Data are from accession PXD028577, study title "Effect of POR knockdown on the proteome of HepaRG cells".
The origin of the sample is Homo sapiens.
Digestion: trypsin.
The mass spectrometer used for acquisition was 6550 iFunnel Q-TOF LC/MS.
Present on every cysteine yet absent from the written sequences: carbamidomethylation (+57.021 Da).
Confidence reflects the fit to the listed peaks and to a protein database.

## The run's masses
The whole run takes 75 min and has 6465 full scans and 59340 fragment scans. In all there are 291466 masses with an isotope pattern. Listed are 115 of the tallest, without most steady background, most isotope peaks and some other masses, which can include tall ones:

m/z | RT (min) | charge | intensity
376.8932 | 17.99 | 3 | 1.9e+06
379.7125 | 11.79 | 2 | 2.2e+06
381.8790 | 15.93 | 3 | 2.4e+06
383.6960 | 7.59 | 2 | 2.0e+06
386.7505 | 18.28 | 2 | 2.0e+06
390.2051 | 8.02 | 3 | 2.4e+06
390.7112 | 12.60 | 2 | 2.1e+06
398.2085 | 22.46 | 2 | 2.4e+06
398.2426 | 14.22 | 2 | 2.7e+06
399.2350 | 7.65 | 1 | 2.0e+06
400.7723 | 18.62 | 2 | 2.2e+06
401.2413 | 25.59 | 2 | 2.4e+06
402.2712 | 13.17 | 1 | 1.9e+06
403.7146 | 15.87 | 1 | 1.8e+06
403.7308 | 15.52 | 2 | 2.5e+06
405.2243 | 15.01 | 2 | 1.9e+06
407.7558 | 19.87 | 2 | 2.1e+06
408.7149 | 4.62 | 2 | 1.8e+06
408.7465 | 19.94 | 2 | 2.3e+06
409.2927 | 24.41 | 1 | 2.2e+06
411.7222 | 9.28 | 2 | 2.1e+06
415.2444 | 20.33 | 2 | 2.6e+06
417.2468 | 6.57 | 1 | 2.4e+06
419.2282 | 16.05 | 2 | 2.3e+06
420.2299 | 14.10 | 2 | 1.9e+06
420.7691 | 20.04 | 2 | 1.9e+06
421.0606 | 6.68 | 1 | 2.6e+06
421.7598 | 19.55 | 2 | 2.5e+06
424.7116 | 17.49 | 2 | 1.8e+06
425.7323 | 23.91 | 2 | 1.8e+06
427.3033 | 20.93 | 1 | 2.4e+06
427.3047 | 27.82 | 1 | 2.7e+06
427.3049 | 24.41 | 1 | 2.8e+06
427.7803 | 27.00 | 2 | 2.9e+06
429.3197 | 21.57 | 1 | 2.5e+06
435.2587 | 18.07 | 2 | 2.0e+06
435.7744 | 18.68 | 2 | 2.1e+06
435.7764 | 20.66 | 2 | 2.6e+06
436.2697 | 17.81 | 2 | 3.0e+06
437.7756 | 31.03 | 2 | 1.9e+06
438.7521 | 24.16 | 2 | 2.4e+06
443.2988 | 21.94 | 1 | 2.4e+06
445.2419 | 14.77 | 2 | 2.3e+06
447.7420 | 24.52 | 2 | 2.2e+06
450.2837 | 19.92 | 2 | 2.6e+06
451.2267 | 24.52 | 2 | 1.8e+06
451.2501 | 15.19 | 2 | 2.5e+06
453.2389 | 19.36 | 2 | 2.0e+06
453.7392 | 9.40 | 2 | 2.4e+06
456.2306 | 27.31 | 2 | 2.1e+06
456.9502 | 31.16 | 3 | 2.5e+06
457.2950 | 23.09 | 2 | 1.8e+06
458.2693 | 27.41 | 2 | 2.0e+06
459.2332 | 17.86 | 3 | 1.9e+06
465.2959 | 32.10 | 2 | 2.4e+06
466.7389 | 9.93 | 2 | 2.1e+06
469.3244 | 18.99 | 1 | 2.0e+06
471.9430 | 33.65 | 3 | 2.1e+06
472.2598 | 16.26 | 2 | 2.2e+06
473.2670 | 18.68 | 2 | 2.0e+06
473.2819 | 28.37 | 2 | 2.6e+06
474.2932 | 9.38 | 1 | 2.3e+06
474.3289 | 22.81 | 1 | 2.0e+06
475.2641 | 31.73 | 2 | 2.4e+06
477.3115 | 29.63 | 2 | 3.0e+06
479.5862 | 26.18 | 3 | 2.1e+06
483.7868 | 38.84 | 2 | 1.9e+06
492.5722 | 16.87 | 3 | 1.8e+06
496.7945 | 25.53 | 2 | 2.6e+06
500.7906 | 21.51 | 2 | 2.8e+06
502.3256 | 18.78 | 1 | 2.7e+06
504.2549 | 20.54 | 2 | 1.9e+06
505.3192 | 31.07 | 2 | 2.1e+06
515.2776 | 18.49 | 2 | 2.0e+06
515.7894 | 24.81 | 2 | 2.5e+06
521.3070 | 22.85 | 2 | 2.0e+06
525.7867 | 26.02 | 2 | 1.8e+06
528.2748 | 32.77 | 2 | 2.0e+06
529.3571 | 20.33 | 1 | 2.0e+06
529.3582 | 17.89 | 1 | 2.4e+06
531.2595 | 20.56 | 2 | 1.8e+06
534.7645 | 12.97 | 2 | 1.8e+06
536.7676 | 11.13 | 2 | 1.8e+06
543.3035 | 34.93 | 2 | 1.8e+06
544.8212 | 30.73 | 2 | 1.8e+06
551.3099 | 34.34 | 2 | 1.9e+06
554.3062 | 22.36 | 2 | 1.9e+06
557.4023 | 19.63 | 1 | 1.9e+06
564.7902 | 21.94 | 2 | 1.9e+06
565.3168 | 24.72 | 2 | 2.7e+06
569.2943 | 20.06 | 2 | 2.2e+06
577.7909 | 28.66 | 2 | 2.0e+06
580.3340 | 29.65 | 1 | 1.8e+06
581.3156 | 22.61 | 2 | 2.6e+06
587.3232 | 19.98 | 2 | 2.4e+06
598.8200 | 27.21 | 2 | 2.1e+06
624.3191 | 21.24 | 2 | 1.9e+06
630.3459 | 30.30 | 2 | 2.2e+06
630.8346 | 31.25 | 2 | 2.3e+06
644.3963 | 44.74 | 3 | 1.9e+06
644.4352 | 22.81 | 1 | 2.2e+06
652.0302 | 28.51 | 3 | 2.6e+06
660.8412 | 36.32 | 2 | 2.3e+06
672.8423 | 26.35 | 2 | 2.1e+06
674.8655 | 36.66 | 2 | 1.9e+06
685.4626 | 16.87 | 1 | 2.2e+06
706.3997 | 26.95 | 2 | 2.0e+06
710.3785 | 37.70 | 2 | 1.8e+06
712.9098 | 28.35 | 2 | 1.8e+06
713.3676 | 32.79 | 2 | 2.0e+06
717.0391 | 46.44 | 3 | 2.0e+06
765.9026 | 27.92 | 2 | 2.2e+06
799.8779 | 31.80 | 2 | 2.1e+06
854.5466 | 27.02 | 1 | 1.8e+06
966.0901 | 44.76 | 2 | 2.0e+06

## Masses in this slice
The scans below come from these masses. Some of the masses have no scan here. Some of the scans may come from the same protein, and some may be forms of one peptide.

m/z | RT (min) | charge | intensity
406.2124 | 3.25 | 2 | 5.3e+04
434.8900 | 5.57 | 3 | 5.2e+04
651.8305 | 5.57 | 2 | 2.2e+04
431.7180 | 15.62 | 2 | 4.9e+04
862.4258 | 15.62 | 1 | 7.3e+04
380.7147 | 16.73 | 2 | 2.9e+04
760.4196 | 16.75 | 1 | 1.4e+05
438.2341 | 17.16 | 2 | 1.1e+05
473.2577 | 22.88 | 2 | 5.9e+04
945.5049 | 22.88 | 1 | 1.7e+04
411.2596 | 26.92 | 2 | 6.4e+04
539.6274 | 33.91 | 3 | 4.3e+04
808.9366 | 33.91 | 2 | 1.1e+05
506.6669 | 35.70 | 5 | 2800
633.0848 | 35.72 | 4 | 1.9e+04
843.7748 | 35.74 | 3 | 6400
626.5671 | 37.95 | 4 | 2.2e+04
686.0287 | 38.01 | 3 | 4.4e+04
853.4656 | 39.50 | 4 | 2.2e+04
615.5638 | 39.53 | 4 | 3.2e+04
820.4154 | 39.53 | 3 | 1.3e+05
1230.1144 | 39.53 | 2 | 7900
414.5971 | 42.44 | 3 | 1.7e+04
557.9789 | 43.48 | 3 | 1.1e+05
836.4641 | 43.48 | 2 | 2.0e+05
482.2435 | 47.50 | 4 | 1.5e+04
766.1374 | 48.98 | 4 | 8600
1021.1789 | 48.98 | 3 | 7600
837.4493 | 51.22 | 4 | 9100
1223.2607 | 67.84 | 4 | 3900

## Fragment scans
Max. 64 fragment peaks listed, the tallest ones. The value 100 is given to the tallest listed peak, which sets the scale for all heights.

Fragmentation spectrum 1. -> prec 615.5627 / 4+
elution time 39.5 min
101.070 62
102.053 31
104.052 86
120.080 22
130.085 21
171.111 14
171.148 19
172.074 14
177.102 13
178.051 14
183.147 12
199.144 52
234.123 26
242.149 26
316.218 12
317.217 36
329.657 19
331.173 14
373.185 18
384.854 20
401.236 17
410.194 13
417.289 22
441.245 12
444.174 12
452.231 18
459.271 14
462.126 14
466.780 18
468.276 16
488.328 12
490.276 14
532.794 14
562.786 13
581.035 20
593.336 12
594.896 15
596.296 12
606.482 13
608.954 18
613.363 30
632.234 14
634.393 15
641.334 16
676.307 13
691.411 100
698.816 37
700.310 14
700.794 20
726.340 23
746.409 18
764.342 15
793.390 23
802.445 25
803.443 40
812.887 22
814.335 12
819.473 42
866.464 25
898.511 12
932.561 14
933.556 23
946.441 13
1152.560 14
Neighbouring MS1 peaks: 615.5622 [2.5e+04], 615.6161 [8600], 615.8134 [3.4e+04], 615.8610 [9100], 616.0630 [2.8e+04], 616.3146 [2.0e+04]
Top hit: VVGIHMQGLGCDEMLQGFAVAVK (fairly confident, 90%)
From: Glutathione reductase, mitochondrial (GSR, P00390)
Peak assignments: 317.22: y3 | 634.39: y6 | 691.41: y7 | 819.47: y8 | 932.56: y9 | 466.78: y9^2 | 199.14: b2 | 1152.56: b11 | 698.82: b13^2 | 764.34: b14^2 | 130.09: y1-NH3 | 802.45: y8-NH3 | 171.15: a2 | 242.15: AVA internal | 462.13: GCDE internal | 101.07: imm Q | 102.05: imm E | 104.05: imm M | 120.08: imm F

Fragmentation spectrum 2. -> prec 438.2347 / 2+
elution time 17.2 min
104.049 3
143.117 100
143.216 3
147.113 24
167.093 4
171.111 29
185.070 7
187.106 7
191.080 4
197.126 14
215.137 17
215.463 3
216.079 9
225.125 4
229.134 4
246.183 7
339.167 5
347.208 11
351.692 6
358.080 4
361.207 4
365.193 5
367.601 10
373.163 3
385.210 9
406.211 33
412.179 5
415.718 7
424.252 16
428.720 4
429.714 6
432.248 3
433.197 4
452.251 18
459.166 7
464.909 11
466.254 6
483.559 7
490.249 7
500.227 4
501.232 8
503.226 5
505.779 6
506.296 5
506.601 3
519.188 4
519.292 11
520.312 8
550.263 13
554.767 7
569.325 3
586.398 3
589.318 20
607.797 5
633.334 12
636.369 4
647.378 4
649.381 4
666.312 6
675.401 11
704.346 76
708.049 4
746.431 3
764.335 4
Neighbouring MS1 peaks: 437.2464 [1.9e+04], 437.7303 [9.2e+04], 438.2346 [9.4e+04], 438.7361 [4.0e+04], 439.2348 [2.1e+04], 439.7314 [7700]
Top hit: ELNIVCK (fairly confident, 90%)
From: Sulfite oxidase, mitochondrial (SUOX, P51687) (or a close relative)
Peak assignments: 147.11: y1 | 406.21: y3 | 519.29: y4 | 633.33: y5 | 746.43: y6 | 569.33: b5 | 225.13: b2-H2O | 339.17: b3-H2O | 452.25: b4-H2O | 215.14: a2
Probably mixed in: GLDVEDVK (2+, m/z 437.73): 171.11: b2 | 361.21: y3 | 385.21: b4 | 490.25: y4 | 589.32: y5 | 704.35: y6

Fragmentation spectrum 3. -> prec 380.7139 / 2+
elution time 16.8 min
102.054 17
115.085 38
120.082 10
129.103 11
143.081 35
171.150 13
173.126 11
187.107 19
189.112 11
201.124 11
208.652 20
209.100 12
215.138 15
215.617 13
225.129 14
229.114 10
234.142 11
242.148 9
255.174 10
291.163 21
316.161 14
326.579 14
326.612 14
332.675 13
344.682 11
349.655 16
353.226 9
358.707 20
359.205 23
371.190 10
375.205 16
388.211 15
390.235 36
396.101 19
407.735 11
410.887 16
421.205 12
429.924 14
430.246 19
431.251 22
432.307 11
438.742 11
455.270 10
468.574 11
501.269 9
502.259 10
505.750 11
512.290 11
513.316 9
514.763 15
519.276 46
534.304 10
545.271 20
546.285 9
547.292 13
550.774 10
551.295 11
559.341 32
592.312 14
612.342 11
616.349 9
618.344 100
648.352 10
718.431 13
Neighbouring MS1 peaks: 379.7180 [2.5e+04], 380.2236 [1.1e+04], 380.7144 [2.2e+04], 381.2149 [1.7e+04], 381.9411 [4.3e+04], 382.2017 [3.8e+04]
Top hit: [Carbamyl]-VVEVGSK (fairly confident, 85%)
From: Pyruvate kinase PKM (PKM, P14618)
Peak assignments: 234.14: y2 | 291.16: y3 | 390.24: y4 | 519.28: y5 | 618.34: y6 | 143.08: b1 | 242.15: b2 | 371.19: b3 | 129.10: y1-H2O | 187.11: y4-NH3^2 | 501.27: y5-H2O | 502.26: y5-NH3 | 115.09: a1 | 102.05: imm E

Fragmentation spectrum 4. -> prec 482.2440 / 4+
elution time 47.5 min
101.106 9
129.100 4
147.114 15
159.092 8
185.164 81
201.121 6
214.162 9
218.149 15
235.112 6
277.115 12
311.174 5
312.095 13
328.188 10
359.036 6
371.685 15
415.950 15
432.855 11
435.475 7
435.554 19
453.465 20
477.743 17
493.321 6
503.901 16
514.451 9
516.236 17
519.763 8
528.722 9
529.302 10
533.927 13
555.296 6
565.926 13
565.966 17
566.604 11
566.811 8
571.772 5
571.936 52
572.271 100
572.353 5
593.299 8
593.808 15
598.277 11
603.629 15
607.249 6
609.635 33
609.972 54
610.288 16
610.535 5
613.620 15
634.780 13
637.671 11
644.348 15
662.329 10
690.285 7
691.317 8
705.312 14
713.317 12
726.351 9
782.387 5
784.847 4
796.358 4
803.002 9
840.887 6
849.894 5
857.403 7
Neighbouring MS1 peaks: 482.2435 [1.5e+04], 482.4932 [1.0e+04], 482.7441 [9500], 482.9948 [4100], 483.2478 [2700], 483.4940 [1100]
Top hit: unassigned

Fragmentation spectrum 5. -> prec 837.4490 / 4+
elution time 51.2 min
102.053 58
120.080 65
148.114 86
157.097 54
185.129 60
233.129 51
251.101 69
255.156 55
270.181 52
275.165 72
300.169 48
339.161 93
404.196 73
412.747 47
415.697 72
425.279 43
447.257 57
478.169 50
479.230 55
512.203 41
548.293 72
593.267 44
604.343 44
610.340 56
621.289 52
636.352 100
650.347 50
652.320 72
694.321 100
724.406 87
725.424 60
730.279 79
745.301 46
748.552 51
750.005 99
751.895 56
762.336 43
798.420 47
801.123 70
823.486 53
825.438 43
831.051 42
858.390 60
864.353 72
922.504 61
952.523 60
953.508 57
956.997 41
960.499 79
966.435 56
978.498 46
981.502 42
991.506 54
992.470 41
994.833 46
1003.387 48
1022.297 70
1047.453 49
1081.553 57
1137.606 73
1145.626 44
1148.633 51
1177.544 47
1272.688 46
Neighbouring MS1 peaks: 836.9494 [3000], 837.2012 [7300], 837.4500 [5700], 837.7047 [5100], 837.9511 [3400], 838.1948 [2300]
Top hit: LHLVNFVEPVGLNYSMFIPTLLNQGTTAQK isolated at M+2 (leaning, 75%)
From: Peroxisomal acyl-coenzyme A oxidase 1 (ACOX1, Q15067), if the peptide is right
Peak assignments: 275.17: y2 | 447.26: y4 | 548.29: y5 | 960.50: y9 | 636.35: y12^2 | 957.00: y17^2 | 724.41: b6 | 823.49: b7 | 952.52: b8 | 1148.63: b10 | 798.42: b14^2 | 415.70: y8-NH3^2 | 270.18: VGL internal | 479.23: SMFI internal | 102.05: imm E | 120.08: imm F

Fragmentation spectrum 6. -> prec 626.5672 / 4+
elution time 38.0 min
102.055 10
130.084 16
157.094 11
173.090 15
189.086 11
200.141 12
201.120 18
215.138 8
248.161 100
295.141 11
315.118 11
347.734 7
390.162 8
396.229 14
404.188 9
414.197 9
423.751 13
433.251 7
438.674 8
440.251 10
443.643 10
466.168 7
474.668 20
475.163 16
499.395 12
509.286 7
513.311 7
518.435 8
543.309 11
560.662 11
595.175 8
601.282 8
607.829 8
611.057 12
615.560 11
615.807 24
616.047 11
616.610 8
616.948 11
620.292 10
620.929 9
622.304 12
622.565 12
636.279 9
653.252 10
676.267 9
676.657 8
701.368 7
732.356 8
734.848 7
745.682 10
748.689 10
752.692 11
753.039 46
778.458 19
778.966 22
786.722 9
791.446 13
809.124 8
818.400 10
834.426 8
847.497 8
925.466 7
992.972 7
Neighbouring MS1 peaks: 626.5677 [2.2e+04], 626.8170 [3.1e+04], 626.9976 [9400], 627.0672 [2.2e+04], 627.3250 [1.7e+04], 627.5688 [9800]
Top hit: not identified

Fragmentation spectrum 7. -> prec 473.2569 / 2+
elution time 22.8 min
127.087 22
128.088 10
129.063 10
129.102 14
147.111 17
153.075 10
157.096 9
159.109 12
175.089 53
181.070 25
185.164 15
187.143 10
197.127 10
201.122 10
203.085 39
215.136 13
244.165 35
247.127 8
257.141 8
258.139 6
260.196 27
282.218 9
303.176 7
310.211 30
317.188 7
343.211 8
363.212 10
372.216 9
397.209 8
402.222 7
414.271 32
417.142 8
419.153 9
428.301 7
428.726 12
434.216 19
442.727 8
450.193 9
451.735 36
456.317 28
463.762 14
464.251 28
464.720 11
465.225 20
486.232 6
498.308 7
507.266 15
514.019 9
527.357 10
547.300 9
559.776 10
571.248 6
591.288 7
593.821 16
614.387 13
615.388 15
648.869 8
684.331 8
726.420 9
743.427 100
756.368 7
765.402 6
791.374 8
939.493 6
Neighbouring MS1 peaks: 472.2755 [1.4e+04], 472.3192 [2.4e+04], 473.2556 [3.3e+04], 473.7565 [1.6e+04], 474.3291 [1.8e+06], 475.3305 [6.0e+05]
Top hit: AMESIGLPK (confident, 99%)
From: Ras GTPase-activating-like protein IQGAP2 (IQGAP2, Q13576)
Peak assignments: 147.11: y1 | 244.17: y2 | 414.27: y4 | 527.36: y5 | 614.39: y6 | 743.43: y7 | 372.22: y7^2 | 203.09: b2 | 419.15: b4 | 129.10: y1-H2O | 363.21: y7-H2O^2 | 428.73: y8-H2O^2 | 571.25: b6-H2O | 684.33: b7-H2O | 175.09: a2 | 464.25: p-H2O^2

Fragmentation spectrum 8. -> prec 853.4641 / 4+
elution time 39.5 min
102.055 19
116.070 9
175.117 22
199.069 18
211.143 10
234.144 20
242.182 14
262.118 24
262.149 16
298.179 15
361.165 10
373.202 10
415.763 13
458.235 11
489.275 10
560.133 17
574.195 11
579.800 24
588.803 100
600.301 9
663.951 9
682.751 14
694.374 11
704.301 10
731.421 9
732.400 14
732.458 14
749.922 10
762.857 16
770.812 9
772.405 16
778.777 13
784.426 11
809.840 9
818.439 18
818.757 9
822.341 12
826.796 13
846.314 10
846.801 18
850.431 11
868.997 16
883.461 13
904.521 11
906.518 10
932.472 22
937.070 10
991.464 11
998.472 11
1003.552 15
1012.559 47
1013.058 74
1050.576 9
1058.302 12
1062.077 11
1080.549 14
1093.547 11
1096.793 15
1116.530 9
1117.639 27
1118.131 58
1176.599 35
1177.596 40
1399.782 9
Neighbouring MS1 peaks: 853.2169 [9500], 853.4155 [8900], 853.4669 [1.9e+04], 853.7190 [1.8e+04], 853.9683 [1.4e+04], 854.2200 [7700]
Top hit: KLPPLPSLTSQPHQVLASEPIPFSDLQQVSR isolated at M+1 (leaning, 70%)
From: Ragulator complex protein LAMTOR1 (LAMTOR1, Q6IAA8), if the peptide is right
Peak assignments: 175.12: y1 | 262.15: y2 | 489.28: y4 | 932.47: y8 | 1176.60: y10 | 588.80: y10^2 | 242.18: b2 | 869.00: b16^2 | 904.52: b17^2 | 1012.56: b19^2 | 1117.64: b21^2 | 826.80: b23^3 | 600.30: y5-NH3 | 458.24: y8-NH3^2 | 579.80: y10-H2O^2 | 1003.55: b19-H2O^2 | 102.06: imm E | 1013.06: b19^2 iso1 | 1118.13: b21^2 iso1 | 1177.60: y10 iso1

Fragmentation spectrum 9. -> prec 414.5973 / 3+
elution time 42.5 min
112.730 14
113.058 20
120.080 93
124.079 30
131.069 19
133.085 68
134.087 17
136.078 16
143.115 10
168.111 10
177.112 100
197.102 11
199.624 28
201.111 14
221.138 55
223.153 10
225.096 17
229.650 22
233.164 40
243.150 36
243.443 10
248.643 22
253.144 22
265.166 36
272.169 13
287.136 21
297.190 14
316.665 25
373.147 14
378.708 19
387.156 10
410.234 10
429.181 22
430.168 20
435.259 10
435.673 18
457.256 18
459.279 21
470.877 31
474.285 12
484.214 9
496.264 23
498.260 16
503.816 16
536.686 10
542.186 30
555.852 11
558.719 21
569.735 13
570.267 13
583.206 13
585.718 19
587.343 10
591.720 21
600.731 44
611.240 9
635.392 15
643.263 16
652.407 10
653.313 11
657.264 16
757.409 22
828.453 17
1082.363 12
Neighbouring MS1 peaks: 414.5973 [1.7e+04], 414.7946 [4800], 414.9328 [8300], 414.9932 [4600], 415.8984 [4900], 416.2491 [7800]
Top hit: unknown

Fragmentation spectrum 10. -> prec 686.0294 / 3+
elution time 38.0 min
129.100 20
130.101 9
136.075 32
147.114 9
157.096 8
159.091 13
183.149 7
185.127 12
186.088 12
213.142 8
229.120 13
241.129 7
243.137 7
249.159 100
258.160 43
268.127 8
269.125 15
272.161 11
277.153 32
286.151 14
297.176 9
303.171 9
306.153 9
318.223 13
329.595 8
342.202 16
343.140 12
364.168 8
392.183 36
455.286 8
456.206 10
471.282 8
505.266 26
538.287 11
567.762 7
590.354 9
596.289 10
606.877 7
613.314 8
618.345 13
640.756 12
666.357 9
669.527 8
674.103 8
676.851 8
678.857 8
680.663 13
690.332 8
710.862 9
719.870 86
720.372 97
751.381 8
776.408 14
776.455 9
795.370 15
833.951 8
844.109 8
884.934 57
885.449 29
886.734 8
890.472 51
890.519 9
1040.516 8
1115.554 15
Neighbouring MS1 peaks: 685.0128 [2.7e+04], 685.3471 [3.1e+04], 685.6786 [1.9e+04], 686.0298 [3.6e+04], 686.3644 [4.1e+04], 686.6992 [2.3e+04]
Top hit: YIDLLPTSLPHAVTCDIK (fairly confident, 90%)
From: Cytochrome P450 2C9 (CYP2C9, P11712)
Peak assignments: 147.11: y1 | 268.13: y4^2 | 1040.52: y9 | 719.87: y13^2 | 776.41: y14^2 | 890.47: y16^2 | 277.15: b2 | 392.18: b3 | 505.27: b4 | 618.35: b5 | 129.10: y1-H2O | 710.86: y13-H2O^2 | 249.16: a2 | 590.35: a5 | 272.16: AVT internal | 306.15: PHA internal | 342.20: IDL internal | 455.29: IDLL internal | 136.08: imm Y | 720.37: y13^2 iso1

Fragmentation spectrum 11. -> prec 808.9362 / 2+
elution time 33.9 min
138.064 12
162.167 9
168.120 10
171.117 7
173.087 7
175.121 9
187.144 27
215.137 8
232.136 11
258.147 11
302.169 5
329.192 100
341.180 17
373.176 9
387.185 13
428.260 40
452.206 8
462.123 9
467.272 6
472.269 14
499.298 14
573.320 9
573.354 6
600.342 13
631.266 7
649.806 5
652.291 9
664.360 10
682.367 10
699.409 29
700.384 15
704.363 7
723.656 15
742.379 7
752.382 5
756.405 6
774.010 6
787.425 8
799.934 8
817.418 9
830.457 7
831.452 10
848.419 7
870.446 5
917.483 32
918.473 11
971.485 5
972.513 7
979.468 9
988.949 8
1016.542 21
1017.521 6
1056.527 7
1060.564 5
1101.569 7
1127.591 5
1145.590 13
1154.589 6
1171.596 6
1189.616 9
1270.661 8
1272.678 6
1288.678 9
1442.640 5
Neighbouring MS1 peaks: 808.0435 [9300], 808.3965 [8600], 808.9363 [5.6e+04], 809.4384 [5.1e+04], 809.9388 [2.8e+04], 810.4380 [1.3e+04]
Top hit: TLSGLEVSMVTAVPGR (confident, 99%)
From: Glutathione reductase, mitochondrial (GSR, P00390)
Peak assignments: 175.12: y1 | 232.14: y2 | 329.19: y3 | 428.26: y4 | 499.30: y5 | 600.34: y6 | 699.41: y7 | 830.46: y8 | 917.48: y9 | 1016.54: y10 | 1145.59: y11 | 215.14: b2 | 302.17: b3 | 472.27: b5 | 700.38: b7 | 787.43: b8 | 918.47: b9 | 1017.52: b10 | 1189.62: b12 | 1288.68: b13 | 1127.59: y11-H2O | 341.18: b4-H2O | 682.37: b7-H2O | 1171.60: b12-H2O | 1270.66: b13-H2O | 187.14: a2 | 799.93: p-H2O^2 | 387.19: SGLE internal

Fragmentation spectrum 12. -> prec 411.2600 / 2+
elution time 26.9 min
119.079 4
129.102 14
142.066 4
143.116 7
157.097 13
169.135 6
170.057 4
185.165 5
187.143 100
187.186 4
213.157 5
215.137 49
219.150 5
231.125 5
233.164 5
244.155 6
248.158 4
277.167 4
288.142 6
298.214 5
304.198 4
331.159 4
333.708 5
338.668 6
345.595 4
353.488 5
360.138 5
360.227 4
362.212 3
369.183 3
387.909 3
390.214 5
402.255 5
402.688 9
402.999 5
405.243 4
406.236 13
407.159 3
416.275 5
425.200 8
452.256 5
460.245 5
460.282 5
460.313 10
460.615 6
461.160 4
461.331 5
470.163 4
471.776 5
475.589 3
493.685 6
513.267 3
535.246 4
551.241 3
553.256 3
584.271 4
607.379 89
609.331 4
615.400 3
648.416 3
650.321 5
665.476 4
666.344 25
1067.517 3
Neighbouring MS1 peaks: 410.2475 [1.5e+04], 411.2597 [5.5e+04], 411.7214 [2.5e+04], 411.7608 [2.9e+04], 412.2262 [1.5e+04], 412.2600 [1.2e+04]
Top hit: TIFVLTK (doubtful, 35%)
From: Dynamin-like GTPase OPA1, mitochondrial (OPA1, O60313), if the peptide is right
Peak assignments: 248.16: y2 | 460.31: y4 | 607.38: y5 | 304.20: y5^2 | 215.14: b2 | 362.21: b3 | 129.10: y1-H2O | 187.14: a2 | 402.26: p-H2O^2 | 185.17: VL-CO internal | 213.16: VL internal | 360.23: IFV internal

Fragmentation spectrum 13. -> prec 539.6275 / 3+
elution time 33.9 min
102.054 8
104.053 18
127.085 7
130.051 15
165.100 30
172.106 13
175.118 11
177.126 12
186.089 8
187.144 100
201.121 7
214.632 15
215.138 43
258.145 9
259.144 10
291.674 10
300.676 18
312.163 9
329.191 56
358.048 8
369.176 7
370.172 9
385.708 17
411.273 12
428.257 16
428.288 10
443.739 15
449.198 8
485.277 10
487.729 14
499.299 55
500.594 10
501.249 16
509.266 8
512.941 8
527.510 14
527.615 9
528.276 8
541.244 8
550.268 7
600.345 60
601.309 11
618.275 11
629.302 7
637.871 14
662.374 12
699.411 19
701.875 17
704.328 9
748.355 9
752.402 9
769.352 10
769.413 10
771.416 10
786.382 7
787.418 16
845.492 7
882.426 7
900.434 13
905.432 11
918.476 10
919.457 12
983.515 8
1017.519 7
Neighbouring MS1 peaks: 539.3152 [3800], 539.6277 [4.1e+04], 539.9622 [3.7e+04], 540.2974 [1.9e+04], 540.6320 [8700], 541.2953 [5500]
Same neutral mass as scan 11, at another charge and at about the same time. The peaks in common include that scan's b9, b10, y1, y3, y4, y5, y6 and y7.
Top hit: TLSGLEVSMVTAVPGR (confident, 99%)
From: Glutathione reductase, mitochondrial (GSR, P00390)
Peak assignments: 175.12: y1 | 329.19: y3 | 165.10: y3^2 | 428.26: y4 | 214.63: y4^2 | 499.30: y5 | 600.35: y6 | 300.68: y6^2 | 699.41: y7 | 701.88: y14^2 | 215.14: b2 | 601.31: b6 | 787.42: b8 | 918.48: b9 | 1017.52: b10 | 312.16: y3-NH3 | 291.67: y6-H2O^2 | 769.41: b8-H2O | 900.43: b9-H2O | 187.14: a2 | 201.12: LS internal | 258.15: LSG internal | 102.05: imm E | 104.05: imm M

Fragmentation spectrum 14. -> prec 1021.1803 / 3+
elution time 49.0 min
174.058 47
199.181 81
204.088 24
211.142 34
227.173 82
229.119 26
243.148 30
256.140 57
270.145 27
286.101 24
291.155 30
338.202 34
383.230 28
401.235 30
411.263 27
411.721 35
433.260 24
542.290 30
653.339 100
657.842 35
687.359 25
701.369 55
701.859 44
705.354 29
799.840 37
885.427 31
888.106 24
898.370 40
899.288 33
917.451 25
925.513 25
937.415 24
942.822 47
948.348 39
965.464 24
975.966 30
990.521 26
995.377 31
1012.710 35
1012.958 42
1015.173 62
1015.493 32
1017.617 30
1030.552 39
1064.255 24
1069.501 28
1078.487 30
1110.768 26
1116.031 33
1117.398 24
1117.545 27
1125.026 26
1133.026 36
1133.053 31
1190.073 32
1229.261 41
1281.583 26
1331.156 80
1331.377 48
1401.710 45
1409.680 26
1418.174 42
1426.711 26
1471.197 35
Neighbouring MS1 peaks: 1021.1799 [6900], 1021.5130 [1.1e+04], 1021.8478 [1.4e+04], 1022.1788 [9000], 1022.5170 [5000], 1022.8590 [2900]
Top hit: ILSSPWIQICNNFSPIIDYFPGTHNK (fairly confident, 90%)
From: Cytochrome P450 2C9 (CYP2C9, P11712)
Peak assignments: 653.34: y6 | 1078.49: y9 | 1401.71: y12 | 701.37: y12^2 | 1133.05: y19^2 | 1331.16: y22^2 | 1418.17: y24^2 | 227.17: b2 | 401.24: b4 | 925.51: b8 | 1426.71: b12 | 383.23: b4-H2O | 1409.68: b12-NH3 | 199.18: a2 | 1015.17: p-H2O^3 | 1015.49: p-NH3^3

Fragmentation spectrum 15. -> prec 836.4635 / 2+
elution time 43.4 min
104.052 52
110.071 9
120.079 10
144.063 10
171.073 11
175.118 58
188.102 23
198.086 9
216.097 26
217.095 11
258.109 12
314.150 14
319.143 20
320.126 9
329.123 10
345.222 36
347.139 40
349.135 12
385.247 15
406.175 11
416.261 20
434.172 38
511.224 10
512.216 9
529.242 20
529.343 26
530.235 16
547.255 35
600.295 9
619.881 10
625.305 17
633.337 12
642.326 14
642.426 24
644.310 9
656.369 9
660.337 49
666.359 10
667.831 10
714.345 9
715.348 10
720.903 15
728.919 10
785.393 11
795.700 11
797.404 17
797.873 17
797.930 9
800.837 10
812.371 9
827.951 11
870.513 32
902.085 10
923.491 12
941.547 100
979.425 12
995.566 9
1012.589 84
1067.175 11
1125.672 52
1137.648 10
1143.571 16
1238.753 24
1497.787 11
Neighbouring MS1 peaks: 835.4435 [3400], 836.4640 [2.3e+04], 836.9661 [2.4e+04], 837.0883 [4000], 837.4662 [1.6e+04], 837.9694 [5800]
Top hit: NTMSLLAANNLLAGLR (confident, 99%)
From: Glyoxylate reductase/hydroxypyruvate reductase (GRHPR, Q9UBQ7)
Peak assignments: 175.12: y1 | 345.22: y3 | 416.26: y4 | 529.34: y5 | 642.43: y6 | 870.51: y8 | 941.55: y9 | 1012.59: y10 | 1125.67: y11 | 1238.75: y12 | 619.88: y12^2 | 728.92: y14^2 | 216.10: b2 | 347.14: b3 | 434.17: b4 | 547.26: b5 | 660.34: b6 | 1143.57: b11 | 1497.79: b15 | 995.57: y10-NH3 | 198.09: b2-H2O | 329.12: b3-H2O | 529.24: b5-H2O | 530.24: b5-NH3 | 642.33: b6-H2O | 714.35: b7-NH3 | 785.39: b8-NH3 | 188.10: a2 | 319.14: a3 | 406.18: a4 | 827.95: p-NH3^2 | 320.13: TMS internal | 104.05: imm M

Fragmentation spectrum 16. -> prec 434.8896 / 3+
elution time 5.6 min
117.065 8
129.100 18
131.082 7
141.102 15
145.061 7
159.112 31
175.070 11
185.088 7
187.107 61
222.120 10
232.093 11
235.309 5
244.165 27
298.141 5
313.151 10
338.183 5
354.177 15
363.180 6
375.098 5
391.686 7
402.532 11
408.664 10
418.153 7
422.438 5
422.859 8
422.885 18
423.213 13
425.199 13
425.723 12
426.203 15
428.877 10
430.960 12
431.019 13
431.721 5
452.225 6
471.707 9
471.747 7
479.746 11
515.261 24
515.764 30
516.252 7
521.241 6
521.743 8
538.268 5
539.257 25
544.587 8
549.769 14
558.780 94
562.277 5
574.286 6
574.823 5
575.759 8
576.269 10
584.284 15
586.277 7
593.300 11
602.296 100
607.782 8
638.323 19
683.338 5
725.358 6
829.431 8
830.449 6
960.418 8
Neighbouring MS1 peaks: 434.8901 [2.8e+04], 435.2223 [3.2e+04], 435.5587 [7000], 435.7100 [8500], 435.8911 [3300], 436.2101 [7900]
Top hit: VSSAEGAAKEEPK (confident, 99%)
From: Non-histone chromosomal protein HMG-14 (HMGN1, P05114)
Peak assignments: 244.17: y2 | 829.43: y8 | 479.75: y9^2 | 515.26: y10^2 | 558.78: y11^2 | 602.30: y12^2 | 187.11: b2 | 549.77: y11-H2O^2 | 593.30: y12-H2O^2 | 521.24: b11-H2O^2 | 521.74: b11-NH3^2 | 159.11: a2 | 428.88: p-H2O^3 | 175.07: SS internal | 515.76: y10^2 iso1

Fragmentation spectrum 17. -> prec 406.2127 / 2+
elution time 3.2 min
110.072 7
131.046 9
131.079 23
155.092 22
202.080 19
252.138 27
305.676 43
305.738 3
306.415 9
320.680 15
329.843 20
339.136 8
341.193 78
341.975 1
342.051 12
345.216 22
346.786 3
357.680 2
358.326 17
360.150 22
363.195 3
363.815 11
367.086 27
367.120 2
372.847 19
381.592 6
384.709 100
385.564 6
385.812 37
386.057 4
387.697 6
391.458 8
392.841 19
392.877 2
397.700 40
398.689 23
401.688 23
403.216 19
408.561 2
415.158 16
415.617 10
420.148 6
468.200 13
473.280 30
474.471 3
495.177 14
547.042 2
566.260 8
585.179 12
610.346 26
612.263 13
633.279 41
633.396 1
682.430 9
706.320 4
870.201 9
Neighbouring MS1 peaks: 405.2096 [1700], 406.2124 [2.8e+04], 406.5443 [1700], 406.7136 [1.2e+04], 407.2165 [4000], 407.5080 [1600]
Top hit: [Carbamyl]-SAHQVAR (tentative, 40%)
From: Pyruvate kinase PKM (PKM, P14618), if the peptide is right
Peak assignments: 473.28: y4 | 610.35: y5 | 305.68: y5^2 | 341.19: y6^2 | 131.05: b1 | 202.08: b2 | 339.14: b3 | 566.26: b5 | 397.70: p-NH3^2 | 110.07: imm H

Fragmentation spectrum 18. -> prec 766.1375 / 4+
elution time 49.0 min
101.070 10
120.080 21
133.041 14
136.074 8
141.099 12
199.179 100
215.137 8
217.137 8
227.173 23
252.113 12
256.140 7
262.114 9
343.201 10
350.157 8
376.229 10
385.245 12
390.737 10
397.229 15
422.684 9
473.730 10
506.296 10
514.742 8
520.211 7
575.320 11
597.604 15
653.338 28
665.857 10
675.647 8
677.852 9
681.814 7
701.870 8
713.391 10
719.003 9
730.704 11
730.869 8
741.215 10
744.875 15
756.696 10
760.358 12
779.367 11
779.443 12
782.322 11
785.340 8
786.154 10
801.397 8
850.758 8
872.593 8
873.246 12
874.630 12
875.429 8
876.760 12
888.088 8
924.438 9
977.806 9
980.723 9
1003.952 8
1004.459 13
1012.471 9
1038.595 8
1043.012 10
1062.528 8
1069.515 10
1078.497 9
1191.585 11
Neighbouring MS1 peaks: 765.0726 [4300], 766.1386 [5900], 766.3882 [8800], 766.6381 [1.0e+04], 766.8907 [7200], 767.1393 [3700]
The same neutral mass as scan 14, at another charge and at about the same time. The peaks in common include that scan's b2, y6 and y9.
Top hit: ILSSPWIQICNNFSPIIDYFPGTHNK (fairly confident, 90%)
From: Cytochrome P450 2C9 (CYP2C9, P11712)
Peak assignments: 653.34: y6 | 1078.50: y9 | 1191.59: y10 | 744.88: y13^2 | 875.43: y15^2 | 1012.47: y17^2 | 227.17: b2 | 1038.60: b9 | 473.73: y8-NH3^2 | 1003.95: y17-NH3^2 | 779.44: b7-H2O | 199.18: a2 | 101.07: imm Q | 120.08: imm F | 133.04: imm C(cam) | 136.07: imm Y | 1004.46: y17-NH3^2 iso1

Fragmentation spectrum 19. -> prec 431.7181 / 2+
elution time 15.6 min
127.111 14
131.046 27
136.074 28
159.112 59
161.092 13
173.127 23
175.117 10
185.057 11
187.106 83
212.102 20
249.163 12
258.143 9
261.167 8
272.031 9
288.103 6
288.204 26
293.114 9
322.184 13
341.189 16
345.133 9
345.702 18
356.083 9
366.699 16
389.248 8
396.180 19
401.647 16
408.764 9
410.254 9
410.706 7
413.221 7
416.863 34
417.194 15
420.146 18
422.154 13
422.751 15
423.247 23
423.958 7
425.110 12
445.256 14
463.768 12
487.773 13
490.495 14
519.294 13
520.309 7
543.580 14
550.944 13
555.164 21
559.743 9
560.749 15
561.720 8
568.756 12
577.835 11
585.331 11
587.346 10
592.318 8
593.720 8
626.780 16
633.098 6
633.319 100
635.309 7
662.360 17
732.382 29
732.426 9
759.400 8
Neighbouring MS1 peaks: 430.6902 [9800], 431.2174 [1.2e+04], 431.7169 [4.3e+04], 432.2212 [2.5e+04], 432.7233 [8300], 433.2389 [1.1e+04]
Top hit: [Carbamyl]-SVDETLR (fairly confident, 90%)
From: Peroxiredoxin-1 (PRDX1, Q06830) (or a close relative)
Peak assignments: 175.12: y1 | 288.20: y2 | 389.25: y3 | 633.32: y5 | 732.38: y6 | 366.70: y6^2 | 131.05: b1 | 212.10: b2-H2O

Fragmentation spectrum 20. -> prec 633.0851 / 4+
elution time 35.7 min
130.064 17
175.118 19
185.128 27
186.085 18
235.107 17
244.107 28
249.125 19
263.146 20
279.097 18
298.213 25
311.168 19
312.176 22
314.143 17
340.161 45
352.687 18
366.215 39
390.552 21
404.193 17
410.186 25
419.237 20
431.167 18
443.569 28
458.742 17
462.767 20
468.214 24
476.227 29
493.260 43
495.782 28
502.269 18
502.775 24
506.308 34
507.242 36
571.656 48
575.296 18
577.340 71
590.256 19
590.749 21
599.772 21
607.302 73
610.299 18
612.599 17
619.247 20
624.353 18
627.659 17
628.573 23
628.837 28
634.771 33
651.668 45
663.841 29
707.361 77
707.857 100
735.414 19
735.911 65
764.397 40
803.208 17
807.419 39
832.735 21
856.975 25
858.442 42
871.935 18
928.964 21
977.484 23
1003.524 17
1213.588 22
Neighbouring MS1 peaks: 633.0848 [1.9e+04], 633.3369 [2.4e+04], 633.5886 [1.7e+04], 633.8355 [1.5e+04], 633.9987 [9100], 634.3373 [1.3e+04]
Top hit: LHVVGAPGGQSLSLSLDDLHNFPR (fairly confident, 90%)
From: Sulfite oxidase, mitochondrial (SUOX, P51687)
Peak assignments: 175.12: y1 | 419.24: y3 | 507.24: y8^2 | 1213.59: y10 | 607.30: y10^2 | 663.84: y11^2 | 707.36: y12^2 | 807.42: y14^2 | 651.67: y18^3 | 506.31: b5 | 577.34: b6 | 366.22: b8^2 | 1003.52: b11 | 502.27: b11^2 | 493.26: b11-H2O^2 | 628.57: p-H2O^4 | 628.84: p-NH3^4 | 340.16: PGGQ internal | 707.86: y12^2 iso1

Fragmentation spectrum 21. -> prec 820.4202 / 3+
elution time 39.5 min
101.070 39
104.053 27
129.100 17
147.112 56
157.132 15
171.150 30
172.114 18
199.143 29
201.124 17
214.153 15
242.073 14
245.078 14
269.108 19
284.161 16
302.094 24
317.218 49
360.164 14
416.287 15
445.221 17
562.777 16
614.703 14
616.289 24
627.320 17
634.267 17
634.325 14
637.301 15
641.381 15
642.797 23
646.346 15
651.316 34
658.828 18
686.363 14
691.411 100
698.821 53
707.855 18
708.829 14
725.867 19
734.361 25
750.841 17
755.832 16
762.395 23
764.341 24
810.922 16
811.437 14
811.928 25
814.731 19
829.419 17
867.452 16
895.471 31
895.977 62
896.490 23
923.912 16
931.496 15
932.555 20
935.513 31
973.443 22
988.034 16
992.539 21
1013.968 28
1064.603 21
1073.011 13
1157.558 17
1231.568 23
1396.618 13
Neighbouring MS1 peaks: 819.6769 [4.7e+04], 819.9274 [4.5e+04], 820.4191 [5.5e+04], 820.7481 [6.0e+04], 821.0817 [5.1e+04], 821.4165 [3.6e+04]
The same neutral mass as scan 1, at another charge and at about the same time. The peaks in common include that scan's b2, b13^2, b14^2, y3, y7 and y9.
Top hit: VVGIHMQGLGCDEMLQGFAVAVK (fairly confident, 90%)
From: Glutathione reductase, mitochondrial (GSR, P00390)
Peak assignments: 147.11: y1 | 317.22: y3 | 416.29: y4 | 691.41: y7 | 932.56: y9 | 734.36: y13^2 | 199.14: b2 | 935.51: b9 | 992.54: b10 | 1396.62: b13 | 698.82: b13^2 | 764.34: b14^2 | 129.10: y1-H2O | 755.83: b14-NH3^2 | 1013.97: b19-NH3^2 | 171.15: a2 | 814.73: p-NH3^3 | 101.07: imm Q | 104.05: imm M

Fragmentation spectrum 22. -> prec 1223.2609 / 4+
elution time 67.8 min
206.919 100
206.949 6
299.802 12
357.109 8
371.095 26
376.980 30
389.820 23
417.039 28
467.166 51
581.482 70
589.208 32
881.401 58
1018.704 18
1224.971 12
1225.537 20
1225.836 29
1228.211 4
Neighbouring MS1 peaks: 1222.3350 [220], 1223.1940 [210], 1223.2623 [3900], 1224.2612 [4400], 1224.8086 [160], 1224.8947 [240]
Top hit: none found

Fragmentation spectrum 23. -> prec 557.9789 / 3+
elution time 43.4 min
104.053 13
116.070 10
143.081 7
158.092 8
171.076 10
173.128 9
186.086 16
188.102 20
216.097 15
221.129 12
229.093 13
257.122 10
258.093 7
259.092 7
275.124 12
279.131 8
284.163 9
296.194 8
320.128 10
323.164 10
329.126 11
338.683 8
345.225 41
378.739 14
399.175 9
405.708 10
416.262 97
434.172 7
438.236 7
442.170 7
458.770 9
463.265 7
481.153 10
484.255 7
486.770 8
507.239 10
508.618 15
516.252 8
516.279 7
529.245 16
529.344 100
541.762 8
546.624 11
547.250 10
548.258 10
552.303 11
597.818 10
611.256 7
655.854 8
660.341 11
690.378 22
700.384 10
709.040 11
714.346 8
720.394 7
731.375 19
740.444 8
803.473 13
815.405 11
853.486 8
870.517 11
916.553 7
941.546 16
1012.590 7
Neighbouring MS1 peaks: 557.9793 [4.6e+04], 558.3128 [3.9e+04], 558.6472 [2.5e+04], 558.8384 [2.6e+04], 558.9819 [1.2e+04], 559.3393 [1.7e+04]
Same neutral mass as scan 15, in a different charge state and at about the same time. Shared peaks include that scan's b5, b6, y3, y4, y5, y8, y9 and y10.
Top hit: NTMSLLAANNLLAGLR (confident, 99%)
From: Glyoxylate reductase/hydroxypyruvate reductase (GRHPR, Q9UBQ7)
Peak assignments: 345.23: y3 | 416.26: y4 | 529.34: y5 | 378.74: y7^2 | 870.52: y8 | 941.55: y9 | 1012.59: y10 | 216.10: b2 | 434.17: b4 | 547.25: b5 | 660.34: b6 | 731.38: b7 | 158.09: y1-NH3 | 853.49: y8-NH3 | 720.39: y14-NH3^2 | 329.13: b3-H2O | 529.25: b5-H2O | 714.35: b7-NH3 | 188.10: a2 | 552.30: p-NH3^3 | 143.08: AA internal | 186.09: AN internal | 229.09: NN internal | 257.12: AAN internal | 320.13: TMS internal | 104.05: imm M

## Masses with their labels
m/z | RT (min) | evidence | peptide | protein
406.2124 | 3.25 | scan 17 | [Carbamyl]-SAHQVAR (only a guess) | PKM, if the peptide is right
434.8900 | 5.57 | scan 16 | VSSAEGAAKEEPK | HMGN1
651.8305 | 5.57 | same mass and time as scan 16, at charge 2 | VSSAEGAAKEEPK | HMGN1
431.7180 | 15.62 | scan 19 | [Carbamyl]-SVDETLR | PRDX1 (or a close relative)
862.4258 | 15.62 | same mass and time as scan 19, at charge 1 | [Carbamyl]-SVDETLR | PRDX1 (or a close relative)
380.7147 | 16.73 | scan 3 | [Carbamyl]-VVEVGSK | PKM
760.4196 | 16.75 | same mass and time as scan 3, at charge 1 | [Carbamyl]-VVEVGSK | PKM
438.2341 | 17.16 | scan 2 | ELNIVCK | SUOX (or a close relative)
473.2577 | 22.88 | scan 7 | AMESIGLPK | IQGAP2
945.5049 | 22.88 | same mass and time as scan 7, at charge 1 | AMESIGLPK | IQGAP2
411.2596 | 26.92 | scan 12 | TIFVLTK (only a guess) | OPA1, if the peptide is right
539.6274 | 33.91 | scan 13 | TLSGLEVSMVTAVPGR | GSR
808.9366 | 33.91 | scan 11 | TLSGLEVSMVTAVPGR | GSR
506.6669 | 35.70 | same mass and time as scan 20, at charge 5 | LHVVGAPGGQSLSLSLDDLHNFPR | SUOX
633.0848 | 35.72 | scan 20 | LHVVGAPGGQSLSLSLDDLHNFPR | SUOX
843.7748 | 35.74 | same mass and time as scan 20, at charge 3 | LHVVGAPGGQSLSLSLDDLHNFPR | SUOX
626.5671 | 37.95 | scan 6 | unknown | -
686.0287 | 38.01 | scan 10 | YIDLLPTSLPHAVTCDIK | CYP2C9
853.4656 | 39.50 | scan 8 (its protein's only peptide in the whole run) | KLPPLPSLTSQPHQVLASEPIPFSDLQQVSR isolated at M+1 (uncertain) | LAMTOR1, if the peptide is right (rests on one peptide)
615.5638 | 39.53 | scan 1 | VVGIHMQGLGCDEMLQGFAVAVK | GSR
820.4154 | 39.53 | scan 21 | VVGIHMQGLGCDEMLQGFAVAVK | GSR
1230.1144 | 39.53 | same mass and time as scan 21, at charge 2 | VVGIHMQGLGCDEMLQGFAVAVK | GSR
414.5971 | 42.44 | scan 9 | unknown | -
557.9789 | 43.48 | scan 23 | NTMSLLAANNLLAGLR | GRHPR
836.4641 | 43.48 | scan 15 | NTMSLLAANNLLAGLR | GRHPR
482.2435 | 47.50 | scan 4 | unknown | -
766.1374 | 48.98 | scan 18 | ILSSPWIQICNNFSPIIDYFPGTHNK | CYP2C9
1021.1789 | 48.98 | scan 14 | ILSSPWIQICNNFSPIIDYFPGTHNK | CYP2C9
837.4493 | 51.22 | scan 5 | LHLVNFVEPVGLNYSMFIPTLLNQGTTAQK isolated at M+2 (uncertain) | ACOX1, if the peptide is right
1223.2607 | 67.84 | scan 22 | unknown | -

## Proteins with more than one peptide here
- Scans 1, 11, 13 and 21: 2 peptides of Glutathione reductase, mitochondrial (GSR, P00390). These scans cover residues 301-316 and 474-496 of its 522 residues.
- Scans 2 and 20: 2 peptides of Sulfite oxidase, mitochondrial (SUOX, P51687). These scans cover residues 232-255 and 503-509 of its 545 residues. 1 of the peptides could also come from a close relative.
- Scans 10, 14 and 18: 2 peptides of Cytochrome P450 2C9 (CYP2C9, P11712). These scans cover residues 207-232 and 358-375 of its 490 residues.